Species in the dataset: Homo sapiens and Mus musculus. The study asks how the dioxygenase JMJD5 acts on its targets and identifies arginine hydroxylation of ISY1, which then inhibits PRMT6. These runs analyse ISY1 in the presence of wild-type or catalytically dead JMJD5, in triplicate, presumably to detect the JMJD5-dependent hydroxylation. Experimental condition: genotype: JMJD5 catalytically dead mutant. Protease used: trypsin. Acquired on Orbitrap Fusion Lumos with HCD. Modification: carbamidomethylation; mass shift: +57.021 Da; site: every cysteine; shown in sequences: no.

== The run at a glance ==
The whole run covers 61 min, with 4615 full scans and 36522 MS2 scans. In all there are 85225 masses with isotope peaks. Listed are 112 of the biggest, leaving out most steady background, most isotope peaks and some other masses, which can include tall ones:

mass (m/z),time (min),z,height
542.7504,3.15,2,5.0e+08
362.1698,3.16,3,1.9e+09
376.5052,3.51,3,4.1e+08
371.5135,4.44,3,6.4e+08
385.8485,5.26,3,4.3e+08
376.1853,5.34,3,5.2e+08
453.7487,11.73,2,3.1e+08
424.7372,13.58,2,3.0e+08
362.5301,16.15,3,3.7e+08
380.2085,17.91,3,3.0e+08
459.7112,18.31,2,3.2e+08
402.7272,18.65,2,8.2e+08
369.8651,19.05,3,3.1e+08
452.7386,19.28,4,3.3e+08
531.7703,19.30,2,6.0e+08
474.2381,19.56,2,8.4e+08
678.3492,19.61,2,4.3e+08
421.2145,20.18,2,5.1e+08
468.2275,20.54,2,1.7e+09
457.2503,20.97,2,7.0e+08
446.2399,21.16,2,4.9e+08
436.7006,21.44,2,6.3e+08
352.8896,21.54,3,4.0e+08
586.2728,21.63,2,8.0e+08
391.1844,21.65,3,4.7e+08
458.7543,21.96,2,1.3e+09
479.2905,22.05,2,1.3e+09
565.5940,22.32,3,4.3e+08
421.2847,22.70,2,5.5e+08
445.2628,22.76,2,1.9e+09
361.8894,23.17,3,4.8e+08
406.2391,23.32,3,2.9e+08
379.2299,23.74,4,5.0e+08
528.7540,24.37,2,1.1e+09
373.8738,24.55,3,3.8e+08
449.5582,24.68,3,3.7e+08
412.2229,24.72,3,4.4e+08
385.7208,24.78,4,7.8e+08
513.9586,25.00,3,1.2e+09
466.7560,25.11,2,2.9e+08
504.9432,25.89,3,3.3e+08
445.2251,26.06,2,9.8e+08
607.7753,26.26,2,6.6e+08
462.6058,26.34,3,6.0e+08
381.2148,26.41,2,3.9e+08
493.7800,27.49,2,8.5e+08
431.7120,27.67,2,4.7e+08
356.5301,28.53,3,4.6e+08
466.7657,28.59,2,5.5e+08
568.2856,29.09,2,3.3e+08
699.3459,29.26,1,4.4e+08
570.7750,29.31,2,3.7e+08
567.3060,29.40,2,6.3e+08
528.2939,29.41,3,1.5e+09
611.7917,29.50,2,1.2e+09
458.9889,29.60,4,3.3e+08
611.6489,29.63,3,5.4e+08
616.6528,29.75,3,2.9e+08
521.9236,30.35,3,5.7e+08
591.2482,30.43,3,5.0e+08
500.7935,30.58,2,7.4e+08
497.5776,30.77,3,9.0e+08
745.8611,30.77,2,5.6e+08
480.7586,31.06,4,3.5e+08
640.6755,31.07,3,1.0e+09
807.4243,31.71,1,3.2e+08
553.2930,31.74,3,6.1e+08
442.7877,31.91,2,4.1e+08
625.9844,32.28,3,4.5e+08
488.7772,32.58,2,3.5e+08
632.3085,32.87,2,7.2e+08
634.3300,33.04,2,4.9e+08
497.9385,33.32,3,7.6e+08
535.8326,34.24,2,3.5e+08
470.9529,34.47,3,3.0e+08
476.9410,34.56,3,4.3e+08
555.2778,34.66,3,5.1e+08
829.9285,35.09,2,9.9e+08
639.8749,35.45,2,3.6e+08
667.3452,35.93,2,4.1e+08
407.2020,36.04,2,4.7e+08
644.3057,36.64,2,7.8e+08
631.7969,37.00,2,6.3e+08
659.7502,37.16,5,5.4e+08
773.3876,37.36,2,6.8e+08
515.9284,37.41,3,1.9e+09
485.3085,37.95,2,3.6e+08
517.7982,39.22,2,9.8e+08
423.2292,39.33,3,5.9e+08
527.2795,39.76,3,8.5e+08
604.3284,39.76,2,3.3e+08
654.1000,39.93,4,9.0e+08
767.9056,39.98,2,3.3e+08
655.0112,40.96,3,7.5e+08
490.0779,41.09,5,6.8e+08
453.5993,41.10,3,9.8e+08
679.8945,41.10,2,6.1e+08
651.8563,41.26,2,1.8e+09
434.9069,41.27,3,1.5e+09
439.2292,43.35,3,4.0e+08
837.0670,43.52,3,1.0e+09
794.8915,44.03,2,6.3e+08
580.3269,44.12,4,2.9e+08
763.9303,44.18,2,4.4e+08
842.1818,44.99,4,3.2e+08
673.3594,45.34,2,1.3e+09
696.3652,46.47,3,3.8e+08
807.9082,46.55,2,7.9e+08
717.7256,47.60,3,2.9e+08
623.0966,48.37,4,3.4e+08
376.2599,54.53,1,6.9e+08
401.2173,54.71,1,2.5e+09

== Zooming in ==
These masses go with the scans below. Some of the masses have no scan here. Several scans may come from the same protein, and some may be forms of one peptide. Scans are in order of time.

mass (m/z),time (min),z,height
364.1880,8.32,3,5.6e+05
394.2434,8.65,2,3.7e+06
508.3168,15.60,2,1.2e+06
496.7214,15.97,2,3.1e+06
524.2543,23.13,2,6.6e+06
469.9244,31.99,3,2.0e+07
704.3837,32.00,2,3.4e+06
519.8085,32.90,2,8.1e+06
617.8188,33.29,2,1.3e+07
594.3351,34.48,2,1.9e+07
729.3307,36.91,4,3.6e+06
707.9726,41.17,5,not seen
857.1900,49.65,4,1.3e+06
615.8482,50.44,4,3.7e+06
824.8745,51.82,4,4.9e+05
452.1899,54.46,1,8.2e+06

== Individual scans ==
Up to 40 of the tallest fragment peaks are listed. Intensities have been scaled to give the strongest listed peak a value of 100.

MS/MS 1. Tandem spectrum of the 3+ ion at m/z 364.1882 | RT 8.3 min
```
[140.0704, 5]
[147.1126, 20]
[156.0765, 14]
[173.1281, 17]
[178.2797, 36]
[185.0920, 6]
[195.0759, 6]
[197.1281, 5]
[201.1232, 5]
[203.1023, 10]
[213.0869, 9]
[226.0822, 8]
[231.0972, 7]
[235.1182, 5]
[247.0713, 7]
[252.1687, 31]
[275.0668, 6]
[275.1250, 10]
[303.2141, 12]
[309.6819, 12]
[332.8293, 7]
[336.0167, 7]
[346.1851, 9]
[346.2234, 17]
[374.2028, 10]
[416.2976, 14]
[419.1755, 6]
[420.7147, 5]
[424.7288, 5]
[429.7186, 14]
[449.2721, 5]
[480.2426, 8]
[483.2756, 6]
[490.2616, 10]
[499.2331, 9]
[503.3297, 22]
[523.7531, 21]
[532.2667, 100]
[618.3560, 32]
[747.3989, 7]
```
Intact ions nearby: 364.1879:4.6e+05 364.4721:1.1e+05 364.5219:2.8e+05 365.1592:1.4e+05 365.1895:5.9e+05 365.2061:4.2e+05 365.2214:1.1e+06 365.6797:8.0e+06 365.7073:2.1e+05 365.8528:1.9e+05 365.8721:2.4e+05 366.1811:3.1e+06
Peaks accounted for:
mz,ion
147.1126,y1
303.2141,y2
416.2976,y3
503.3297,y4
252.1687,y4(2+)
618.3560,y5
309.6819,y5(2+)
747.3989,y6
374.2028,y6(2+)
424.7288,y7(2+)
480.2426,y8-NH3(2+)
226.0822,b2-NH3
Proposed peptide: NQTEDSLRK
P(correct): 99%
Protein: Sarcolemmal membrane-associated protein (SLMAP, Q14BN4)

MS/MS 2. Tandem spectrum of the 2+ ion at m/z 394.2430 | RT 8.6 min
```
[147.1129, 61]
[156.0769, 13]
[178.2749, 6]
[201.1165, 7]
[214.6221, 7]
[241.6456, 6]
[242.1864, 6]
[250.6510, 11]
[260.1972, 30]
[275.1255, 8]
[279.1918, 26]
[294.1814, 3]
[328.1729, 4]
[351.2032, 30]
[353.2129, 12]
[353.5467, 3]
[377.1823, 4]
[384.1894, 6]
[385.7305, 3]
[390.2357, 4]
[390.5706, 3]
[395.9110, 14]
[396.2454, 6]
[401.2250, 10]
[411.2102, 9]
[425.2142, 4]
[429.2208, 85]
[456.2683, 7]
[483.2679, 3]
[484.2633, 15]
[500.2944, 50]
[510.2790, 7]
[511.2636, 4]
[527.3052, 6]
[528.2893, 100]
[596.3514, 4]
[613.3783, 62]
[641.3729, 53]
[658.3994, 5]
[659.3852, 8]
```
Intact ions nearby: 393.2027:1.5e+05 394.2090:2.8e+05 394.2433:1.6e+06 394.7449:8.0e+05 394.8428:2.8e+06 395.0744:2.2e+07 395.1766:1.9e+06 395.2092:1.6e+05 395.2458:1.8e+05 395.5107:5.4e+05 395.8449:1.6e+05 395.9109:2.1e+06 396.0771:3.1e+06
Peaks accounted for:
mz,ion
147.1129,y1
260.1972,y2
328.1729,b3
429.2208,b4
528.2893,b5
641.3729,b6
242.1864,y2-H2O
411.2102,b4-H2O
510.2790,b5-H2O
511.2636,b5-NH3
401.2250,a4
500.2944,a5
613.3783,a6
385.7305,p-NH3(2+)
Proposed peptide: RGNTVLK
P(correct): 95%
Protein: Centrosomal protein 43 (CEP43, O95684)

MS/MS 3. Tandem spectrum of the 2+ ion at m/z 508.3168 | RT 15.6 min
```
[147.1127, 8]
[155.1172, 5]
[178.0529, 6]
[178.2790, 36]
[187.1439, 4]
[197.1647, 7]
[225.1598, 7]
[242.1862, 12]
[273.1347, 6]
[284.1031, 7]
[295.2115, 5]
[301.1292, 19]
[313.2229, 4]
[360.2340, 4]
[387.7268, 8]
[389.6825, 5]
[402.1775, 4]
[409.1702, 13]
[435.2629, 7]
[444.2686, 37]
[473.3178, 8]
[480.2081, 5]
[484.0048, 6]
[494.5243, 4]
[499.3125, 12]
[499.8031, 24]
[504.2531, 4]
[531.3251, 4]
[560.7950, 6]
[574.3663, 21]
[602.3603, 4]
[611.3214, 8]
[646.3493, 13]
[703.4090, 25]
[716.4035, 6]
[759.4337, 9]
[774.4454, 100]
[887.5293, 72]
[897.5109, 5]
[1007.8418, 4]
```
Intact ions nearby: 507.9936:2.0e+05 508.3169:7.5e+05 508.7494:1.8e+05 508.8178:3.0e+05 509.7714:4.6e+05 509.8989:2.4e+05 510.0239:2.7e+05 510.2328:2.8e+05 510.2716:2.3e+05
Peaks accounted for:
mz,ion
147.1127,y1
360.2340,y3
473.3178,y4
574.3663,y5
703.4090,y6
774.4454,y7
387.7268,y7(2+)
887.5293,y8
444.2686,y8(2+)
242.1862,b2
313.2229,b3
435.2629,b8(2+)
225.1598,b2-NH3
295.2115,b3-H2O
499.3125,p-H2O(2+)
499.8031,p-NH3(2+)
Proposed peptide: KLAETLGRK
P(correct): 99%
Protein: LIM and senescent cell antigen-like-containing domain protein 1 (LIMS1, P48059)

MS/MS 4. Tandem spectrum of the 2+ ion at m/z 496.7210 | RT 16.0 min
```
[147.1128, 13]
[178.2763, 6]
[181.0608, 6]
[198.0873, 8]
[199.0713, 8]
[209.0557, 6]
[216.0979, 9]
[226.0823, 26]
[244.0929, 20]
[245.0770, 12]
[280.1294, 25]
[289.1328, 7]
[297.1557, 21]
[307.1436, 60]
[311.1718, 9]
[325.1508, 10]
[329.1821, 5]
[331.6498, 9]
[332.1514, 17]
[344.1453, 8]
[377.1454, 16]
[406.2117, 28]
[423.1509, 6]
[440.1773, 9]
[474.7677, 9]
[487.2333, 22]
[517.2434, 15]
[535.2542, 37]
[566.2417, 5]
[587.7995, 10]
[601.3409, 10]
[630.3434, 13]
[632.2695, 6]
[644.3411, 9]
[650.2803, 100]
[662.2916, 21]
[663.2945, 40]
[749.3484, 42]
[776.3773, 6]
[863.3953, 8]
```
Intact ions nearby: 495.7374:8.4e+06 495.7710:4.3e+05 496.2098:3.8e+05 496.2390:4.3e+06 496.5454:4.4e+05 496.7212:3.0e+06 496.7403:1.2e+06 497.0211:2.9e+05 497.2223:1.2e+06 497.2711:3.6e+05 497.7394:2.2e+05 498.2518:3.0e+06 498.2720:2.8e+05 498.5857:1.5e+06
Peaks accounted for:
mz,ion
147.1128,y1
307.1436,y2
406.2117,y3
535.2542,y4
650.2803,y5
749.3484,y6
863.3953,y7
244.0929,b2
289.1328,y2-H2O
517.2434,y4-H2O
632.2695,y5-H2O
226.0823,b2-H2O
325.1508,b3-H2O
440.1773,b4-H2O
216.0979,a2
245.0770,DE internal
344.1453,VDE internal
Proposed peptide: ENVDEVCK
P(correct): 99%
Protein: Transcription regulator protein BACH1 (BACH1, O14867)

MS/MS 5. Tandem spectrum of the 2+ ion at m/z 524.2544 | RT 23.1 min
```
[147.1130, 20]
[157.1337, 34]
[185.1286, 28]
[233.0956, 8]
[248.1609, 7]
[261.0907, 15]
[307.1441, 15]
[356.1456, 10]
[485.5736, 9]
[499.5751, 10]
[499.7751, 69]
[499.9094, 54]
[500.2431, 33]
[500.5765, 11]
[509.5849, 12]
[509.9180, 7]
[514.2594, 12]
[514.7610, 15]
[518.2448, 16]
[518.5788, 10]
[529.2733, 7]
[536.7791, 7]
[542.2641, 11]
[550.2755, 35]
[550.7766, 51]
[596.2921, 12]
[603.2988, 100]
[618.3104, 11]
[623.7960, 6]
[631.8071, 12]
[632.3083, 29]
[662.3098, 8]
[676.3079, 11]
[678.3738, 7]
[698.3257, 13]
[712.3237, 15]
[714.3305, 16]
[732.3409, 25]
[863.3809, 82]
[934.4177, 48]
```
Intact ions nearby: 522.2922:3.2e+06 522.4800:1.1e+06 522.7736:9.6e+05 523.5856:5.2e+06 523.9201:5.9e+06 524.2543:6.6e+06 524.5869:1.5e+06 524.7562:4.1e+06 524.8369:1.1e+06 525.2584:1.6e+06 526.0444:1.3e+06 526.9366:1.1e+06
Peaks accounted for:
mz,ion
147.1130,y1
248.1609,y2
603.2988,y5
732.3409,y6
863.3809,y7
934.4177,y8
185.1286,b2
542.2641,b5
714.3305,y6-H2O
157.1337,a2
233.0956,ME-CO internal
261.0907,ME internal
356.1456,EPE internal
Proposed peptide: LAMEPEETK
P(correct): 99%
Protein: Transcription regulator protein BACH1 (BACH1, O14867)

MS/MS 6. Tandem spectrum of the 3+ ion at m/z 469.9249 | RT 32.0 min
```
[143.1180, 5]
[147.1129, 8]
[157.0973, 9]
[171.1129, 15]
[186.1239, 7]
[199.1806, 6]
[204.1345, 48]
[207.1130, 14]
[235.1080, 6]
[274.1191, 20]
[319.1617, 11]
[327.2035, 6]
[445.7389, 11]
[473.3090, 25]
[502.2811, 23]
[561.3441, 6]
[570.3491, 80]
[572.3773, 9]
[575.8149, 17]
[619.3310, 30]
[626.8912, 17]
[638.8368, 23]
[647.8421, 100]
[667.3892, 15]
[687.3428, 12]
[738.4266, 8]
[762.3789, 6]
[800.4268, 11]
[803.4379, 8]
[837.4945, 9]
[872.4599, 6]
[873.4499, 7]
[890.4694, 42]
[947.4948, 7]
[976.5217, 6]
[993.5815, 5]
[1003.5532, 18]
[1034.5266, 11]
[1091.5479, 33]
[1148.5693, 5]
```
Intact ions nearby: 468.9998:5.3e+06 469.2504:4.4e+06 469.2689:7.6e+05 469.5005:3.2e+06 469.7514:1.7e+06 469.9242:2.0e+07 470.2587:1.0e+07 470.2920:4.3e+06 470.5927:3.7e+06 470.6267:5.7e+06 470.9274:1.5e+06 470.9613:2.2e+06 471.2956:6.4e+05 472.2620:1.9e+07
Peaks accounted for:
mz,ion
147.1129,y1
204.1345,y2
319.1617,y3
803.4379,y7
890.4694,y8
445.7389,y8(2+)
1003.5532,y9
502.2811,y9(2+)
575.8149,y10(2+)
619.3310,y11(2+)
647.8421,y12(2+)
171.1129,b2
976.5217,b9
186.1239,y2-H2O
872.4599,y8-H2O
873.4499,y8-NH3
638.8368,y12-H2O(2+)
143.1180,a2
207.1130,SF-CO internal
235.1080,SF internal
Proposed peptide: IGSFLSNRTLDGK
P(correct): 99%
Protein: Centrosomal protein 43 (CEP43, O95684)

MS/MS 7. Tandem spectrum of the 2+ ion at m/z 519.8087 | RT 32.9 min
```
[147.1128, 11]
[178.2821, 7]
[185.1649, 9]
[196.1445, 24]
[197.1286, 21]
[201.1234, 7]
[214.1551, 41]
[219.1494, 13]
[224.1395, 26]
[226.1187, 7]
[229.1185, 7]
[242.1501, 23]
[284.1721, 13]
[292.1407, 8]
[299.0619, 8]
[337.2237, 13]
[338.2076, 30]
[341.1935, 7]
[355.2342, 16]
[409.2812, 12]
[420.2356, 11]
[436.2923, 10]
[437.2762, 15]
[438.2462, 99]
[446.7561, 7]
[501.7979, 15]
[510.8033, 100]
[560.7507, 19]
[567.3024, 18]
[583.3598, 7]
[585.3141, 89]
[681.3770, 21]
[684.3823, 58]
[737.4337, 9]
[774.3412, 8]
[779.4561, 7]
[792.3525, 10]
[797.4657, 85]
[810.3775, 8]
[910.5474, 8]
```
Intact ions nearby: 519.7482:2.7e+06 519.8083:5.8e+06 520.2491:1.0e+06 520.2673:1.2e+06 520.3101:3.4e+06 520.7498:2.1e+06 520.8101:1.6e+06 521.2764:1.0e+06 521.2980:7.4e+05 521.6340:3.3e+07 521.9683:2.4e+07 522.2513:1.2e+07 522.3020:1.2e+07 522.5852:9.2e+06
Peaks accounted for:
mz,ion
147.1128,y1
284.1721,y2
341.1935,y3
438.2462,y4
585.3141,y5
684.3823,y6
797.4657,y7
910.5474,y8
242.1501,b2
355.2342,b3
446.7561,b8(2+)
420.2356,y4-H2O
224.1395,b2-H2O
337.2237,b3-H2O
338.2076,b3-NH3
436.2923,b4-H2O
437.2762,b4-NH3
583.3598,b5-H2O
737.4337,b7-H2O
214.1551,a2
510.8033,p-H2O(2+)
292.1407,PGH internal
Proposed peptide: QLLVFPGHK
P(correct): 99%
Protein: WD repeat domain phosphoinositide-interacting protein 4 (WDR45, Q9Y484)

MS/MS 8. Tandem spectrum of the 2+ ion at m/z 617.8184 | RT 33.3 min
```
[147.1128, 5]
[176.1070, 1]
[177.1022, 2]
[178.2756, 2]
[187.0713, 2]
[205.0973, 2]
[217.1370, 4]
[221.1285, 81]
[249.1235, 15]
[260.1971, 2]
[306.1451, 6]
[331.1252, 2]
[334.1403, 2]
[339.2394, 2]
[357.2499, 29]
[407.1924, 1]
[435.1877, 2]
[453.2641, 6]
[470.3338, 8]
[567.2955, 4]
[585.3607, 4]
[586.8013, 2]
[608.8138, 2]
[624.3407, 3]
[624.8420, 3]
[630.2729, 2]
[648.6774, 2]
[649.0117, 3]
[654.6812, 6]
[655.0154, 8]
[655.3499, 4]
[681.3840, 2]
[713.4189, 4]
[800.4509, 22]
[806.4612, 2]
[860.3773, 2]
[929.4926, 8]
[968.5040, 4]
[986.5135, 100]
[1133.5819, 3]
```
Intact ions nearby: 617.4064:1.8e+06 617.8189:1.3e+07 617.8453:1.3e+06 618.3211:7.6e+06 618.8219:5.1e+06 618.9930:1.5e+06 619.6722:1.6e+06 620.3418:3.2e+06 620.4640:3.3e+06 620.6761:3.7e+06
Peaks accounted for:
mz,ion
147.1128,y1
260.1971,y2
357.2499,y3
470.3338,y4
585.3607,y5
713.4189,y6
800.4509,y7
929.4926,y8
986.5135,y9
1133.5819,y10
567.2955,y10(2+)
249.1235,b2
306.1451,b3
435.1877,b4
339.2394,y3-H2O
968.5040,y9-H2O
860.3773,b8-H2O
221.1285,a2
407.1924,a4
608.8138,p-H2O(2+)
177.1022,FG-CO internal
187.0713,GE internal
205.0973,FG internal
331.1252,SQD internal
334.1403,FGE internal
Proposed peptide: TFGESQDLPLK
P(correct): 99%
Protein: Transcription regulator protein BACH1 (BACH1, O14867)

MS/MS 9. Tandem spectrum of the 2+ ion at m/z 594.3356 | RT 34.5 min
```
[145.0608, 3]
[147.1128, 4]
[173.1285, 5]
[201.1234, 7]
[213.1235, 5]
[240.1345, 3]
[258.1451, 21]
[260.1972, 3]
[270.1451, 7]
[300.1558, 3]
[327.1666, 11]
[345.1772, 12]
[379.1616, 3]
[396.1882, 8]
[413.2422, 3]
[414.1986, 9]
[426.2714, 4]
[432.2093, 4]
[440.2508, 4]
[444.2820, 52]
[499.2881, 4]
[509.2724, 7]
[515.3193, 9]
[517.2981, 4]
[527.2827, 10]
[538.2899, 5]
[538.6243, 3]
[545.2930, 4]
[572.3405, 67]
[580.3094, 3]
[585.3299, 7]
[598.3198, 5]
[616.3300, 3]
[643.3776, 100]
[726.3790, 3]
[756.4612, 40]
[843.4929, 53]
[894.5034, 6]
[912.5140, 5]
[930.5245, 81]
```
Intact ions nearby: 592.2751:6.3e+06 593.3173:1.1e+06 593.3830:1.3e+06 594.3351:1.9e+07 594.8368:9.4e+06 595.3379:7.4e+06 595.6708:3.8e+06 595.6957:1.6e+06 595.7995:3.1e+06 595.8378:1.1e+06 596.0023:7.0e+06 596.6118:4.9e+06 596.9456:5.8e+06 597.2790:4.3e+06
Peaks accounted for:
mz,ion
147.1128,y1
260.1972,y2
444.2820,y4
515.3193,y5
572.3405,y6
643.3776,y7
756.4612,y8
843.4929,y9
930.5245,y10
145.0608,b2
258.1451,b3
345.1772,b4
432.2093,b5
545.2930,b6
616.3300,b7
426.2714,y4-H2O
413.2422,y9-H2O(2+)
912.5140,y10-H2O
240.1345,b3-H2O
327.1666,b4-H2O
414.1986,b5-H2O
527.2827,b6-H2O
598.3198,b7-H2O
726.3790,b9-H2O
517.2981,a6
585.3299,p-H2O(2+)
173.1285,LS-CO internal
201.1234,LS internal
Proposed peptide: SGLSSLAGAPSLK
P(correct): 99%
Protein: Centrosomal protein 43 (CEP43, O95684)

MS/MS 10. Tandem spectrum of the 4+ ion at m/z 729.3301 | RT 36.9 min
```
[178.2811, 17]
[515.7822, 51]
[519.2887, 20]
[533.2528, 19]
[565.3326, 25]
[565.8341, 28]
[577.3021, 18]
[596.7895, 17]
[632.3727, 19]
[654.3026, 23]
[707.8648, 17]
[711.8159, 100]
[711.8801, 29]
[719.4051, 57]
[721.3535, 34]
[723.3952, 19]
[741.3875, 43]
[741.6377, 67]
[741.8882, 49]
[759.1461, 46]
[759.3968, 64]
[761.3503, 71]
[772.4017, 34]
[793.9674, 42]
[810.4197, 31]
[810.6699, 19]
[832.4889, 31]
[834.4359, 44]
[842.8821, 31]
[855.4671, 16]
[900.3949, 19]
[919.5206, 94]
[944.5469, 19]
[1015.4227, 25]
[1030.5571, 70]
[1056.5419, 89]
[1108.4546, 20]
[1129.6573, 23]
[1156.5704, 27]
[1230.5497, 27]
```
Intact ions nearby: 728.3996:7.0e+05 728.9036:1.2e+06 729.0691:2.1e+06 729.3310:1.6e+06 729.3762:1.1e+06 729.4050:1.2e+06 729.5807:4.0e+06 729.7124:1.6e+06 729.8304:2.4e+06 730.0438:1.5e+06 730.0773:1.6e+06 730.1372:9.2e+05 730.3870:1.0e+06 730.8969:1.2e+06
Peaks accounted for:
mz,ion
519.2887,y4
596.7895,y10(2+)
654.3026,y11(2+)
711.8159,y12(2+)
761.3503,y13(2+)
842.8821,y14(2+)
900.3949,y15(2+)
1015.4227,y17(2+)
1108.4546,y19(2+)
1230.5497,b13
Proposed peptide: IGSLGLGTGEDDDYVDDFNSTSHRSEK
P(correct): 90%
Protein: Centrosomal protein 43 (CEP43, O95684)
Probable co-eluting peptide: SKPMQTVPGETPVLTSAWEK, charge 3, m/z 729.38; its peaks: y6 721.3535, b7 772.4017, y7 834.4359, y9 1030.5571, b11 1156.5704

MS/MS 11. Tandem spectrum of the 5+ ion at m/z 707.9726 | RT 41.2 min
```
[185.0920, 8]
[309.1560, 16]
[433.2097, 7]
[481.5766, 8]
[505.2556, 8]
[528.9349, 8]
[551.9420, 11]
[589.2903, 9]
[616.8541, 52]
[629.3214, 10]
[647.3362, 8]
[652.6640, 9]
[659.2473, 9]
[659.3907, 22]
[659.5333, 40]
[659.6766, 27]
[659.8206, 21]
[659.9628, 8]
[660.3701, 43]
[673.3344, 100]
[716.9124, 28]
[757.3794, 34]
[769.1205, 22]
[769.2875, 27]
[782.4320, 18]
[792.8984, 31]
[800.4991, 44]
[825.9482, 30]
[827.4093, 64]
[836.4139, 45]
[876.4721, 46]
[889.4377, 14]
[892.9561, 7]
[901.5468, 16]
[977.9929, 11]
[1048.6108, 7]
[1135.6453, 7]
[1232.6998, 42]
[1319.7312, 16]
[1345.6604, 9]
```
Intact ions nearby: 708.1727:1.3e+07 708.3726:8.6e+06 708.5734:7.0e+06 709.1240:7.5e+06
Peaks accounted for:
mz,ion
800.4991,y7
901.5468,y8
1048.6108,y9
1135.6453,y10
1232.6998,y11
616.8541,y11(2+)
1319.7312,y12
660.3701,y12(2+)
716.9124,y13(2+)
782.4320,y14(2+)
825.9482,y15(2+)
876.4721,y16(2+)
185.0920,b2
589.2903,b12(2+)
1345.6604,b14
673.3344,b14(2+)
481.5766,b15(3+)
757.3794,b16(2+)
505.2556,b16(3+)
792.8984,b17(2+)
528.9349,b17(3+)
836.4139,b18(2+)
892.9561,b19(2+)
629.3214,b20(3+)
827.4093,b18-H2O(2+)
977.9929,b21-H2O(2+)
433.2097,ITSM internal
Proposed peptide: SPAPVHRGNSSSPAPAASITSMLSPSFTPTSVIRK
P(correct): 99%
Protein: Eukaryotic translation initiation factor 4E transporter (EIF4ENIF1, Q9NRA8)

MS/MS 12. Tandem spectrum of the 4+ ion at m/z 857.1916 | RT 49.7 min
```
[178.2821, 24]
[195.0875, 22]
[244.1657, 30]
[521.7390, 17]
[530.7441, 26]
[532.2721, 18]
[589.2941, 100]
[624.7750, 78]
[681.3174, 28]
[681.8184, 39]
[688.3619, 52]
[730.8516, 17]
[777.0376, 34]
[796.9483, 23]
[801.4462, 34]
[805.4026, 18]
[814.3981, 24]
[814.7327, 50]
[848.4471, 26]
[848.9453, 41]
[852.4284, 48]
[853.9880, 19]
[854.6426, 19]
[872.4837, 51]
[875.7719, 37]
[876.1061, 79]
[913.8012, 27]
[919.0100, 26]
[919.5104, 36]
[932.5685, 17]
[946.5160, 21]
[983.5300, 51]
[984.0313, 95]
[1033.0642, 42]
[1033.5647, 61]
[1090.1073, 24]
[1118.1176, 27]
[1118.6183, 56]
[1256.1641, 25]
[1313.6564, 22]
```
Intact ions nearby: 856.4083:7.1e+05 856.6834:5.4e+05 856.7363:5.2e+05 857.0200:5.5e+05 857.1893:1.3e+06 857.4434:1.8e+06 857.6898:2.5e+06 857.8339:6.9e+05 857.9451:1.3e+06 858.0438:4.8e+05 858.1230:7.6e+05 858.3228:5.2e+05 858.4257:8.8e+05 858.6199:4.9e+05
Peaks accounted for:
mz,ion
244.1657,y2
532.2721,y6
589.2941,y7
688.3619,y8
801.4462,y9
872.4837,y10
796.9483,y16(2+)
919.0100,y18(2+)
983.5300,y19(2+)
1033.0642,y20(2+)
1118.1176,y22(2+)
195.0875,b2
530.7441,b10(2+)
624.7750,b12(2+)
681.3174,b13(2+)
730.8516,b14(2+)
814.3981,b22(3+)
875.7719,b24(3+)
521.7390,b10-H2O(2+)
681.8184,b13(2+) iso1
814.7327,b22(3+) iso1
876.1061,b24(3+) iso1
919.5104,y18(2+) iso1
984.0313,y19(2+) iso1
1033.5647,y20(2+) iso1
1118.6183,y22(2+) iso1
Proposed peptide: GHLDHEQVGSMGLVEMLHRSNLLALVGGGSSPK
P(correct): 90%
Protein: WD repeat domain phosphoinositide-interacting protein 4 (WDR45, Q9Y484)

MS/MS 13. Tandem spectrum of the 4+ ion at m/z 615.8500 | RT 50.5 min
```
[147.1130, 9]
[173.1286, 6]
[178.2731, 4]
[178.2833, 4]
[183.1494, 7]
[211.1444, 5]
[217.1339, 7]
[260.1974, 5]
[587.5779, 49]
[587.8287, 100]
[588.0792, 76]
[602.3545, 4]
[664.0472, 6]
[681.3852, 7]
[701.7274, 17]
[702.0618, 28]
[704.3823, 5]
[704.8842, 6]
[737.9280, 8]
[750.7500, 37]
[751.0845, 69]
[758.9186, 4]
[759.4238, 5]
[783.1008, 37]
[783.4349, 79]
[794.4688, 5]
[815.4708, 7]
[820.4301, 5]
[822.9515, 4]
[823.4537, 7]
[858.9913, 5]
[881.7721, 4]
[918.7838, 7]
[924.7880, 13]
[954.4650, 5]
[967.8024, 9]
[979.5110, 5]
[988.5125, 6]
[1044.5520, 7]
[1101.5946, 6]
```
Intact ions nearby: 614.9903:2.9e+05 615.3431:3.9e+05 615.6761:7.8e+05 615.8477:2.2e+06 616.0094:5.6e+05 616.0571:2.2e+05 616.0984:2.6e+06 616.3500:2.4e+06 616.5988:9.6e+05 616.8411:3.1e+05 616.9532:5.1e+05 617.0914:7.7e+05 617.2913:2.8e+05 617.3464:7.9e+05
Peaks accounted for:
mz,ion
147.1130,y1
260.1974,y2
704.3823,y12(2+)
701.7274,y18(3+)
750.7500,y19(3+)
783.1008,y20(3+)
587.5779,y20(4+)
211.1444,b2
1044.5520,b18(2+)
183.1494,a2
587.8287,y20(4+) iso1
588.0792,y20(4+) iso2
702.0618,y18(3+) iso1
704.8842,y12(2+) iso1
751.0845,y19(3+) iso1
783.4349,y20(3+) iso1
Proposed peptide: LPFNAQRIISLSRNDFQSLLK
P(correct): 90%
Protein: Transcription regulator protein BACH1 (BACH1, O14867)

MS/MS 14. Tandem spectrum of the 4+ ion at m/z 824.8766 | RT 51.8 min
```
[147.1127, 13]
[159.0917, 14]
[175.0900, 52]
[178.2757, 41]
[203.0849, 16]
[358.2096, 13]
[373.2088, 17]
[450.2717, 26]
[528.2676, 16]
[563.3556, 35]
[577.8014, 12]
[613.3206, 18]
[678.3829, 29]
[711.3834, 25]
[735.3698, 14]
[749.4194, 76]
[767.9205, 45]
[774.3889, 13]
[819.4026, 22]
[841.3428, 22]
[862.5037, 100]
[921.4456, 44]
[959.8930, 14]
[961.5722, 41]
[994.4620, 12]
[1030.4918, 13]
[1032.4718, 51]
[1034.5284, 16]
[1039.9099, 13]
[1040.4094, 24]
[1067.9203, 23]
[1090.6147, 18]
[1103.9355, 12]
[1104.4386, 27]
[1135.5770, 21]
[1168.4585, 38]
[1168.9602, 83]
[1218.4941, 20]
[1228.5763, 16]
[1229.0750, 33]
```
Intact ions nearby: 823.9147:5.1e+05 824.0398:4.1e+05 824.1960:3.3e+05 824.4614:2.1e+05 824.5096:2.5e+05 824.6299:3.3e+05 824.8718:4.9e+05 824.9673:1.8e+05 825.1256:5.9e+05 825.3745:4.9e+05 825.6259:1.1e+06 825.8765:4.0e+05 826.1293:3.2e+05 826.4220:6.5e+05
Peaks accounted for:
mz,ion
147.1127,y1
450.2717,y4
563.3556,y5
678.3829,y6
749.4194,y7
862.5037,y8
961.5722,y9
1090.6147,y10
1228.5763,y20(2+)
203.0849,b2
841.3428,b7
959.8930,b15(2+)
1039.9099,b16(2+)
1103.9355,b17(2+)
1168.4585,b18(2+)
175.0900,a2
159.0917,imm W
1040.4094,b16(2+) iso1
1104.4386,b17(2+) iso1
1168.9602,b18(2+) iso1
1229.0750,y20(2+) iso1
Proposed peptide: AMNNSWHPECFRCDLCQEVLADIGFVK
P(correct): 90%
Protein: LIM and senescent cell antigen-like-containing domain protein 1 (LIMS1, P48059) (or a close relative)

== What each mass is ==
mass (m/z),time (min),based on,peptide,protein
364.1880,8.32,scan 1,NQTEDSLRK,SLMAP
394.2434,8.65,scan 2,RGNTVLK,CEP43
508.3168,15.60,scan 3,KLAETLGRK,LIMS1
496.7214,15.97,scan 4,ENVDEVCK,BACH1
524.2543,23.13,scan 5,LAMEPEETK,BACH1
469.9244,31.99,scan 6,IGSFLSNRTLDGK,CEP43
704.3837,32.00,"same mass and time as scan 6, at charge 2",IGSFLSNRTLDGK,CEP43
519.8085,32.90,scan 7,QLLVFPGHK,WDR45
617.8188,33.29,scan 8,TFGESQDLPLK,BACH1
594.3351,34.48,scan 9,SGLSSLAGAPSLK,CEP43
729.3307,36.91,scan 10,IGSLGLGTGEDDDYVDDFNSTSHRSEK,CEP43
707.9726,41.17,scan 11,SPAPVHRGNSSSPAPAASITSMLSPSFTPTSVIRK,EIF4ENIF1
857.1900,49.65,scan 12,GHLDHEQVGSMGLVEMLHRSNLLALVGGGSSPK,WDR45
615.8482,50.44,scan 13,LPFNAQRIISLSRNDFQSLLK,BACH1
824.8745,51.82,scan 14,AMNNSWHPECFRCDLCQEVLADIGFVK,LIMS1 (or a close relative)
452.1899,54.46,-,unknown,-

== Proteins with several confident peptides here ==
- Scans 2, 6, 9 and 10: 4 peptides of Centrosomal protein 43 (CEP43, O95684). These scans cover residues 226-238, 291-303, 309-315 and 324-350 of its 399 residues.
- Scans 3 and 14: 2 peptides of LIM and senescent cell antigen-like-containing domain protein 1 (LIMS1, P48059). These scans cover residues 85-111 and 317-325 of its 325 residues. 1 of the peptides could also come from a close relative.
- Scans 4, 5, 8 and 13: 4 peptides of Transcription regulator protein BACH1 (BACH1, O14867). These scans cover residues 101-108, 284-292, 360-370 and 526-546 of its 736 residues.
- Scans 7 and 12: 2 peptides of WD repeat domain phosphoinositide-interacting protein 4 (WDR45, Q9Y484). These scans cover residues 41-73 and 157-165 of its 360 residues.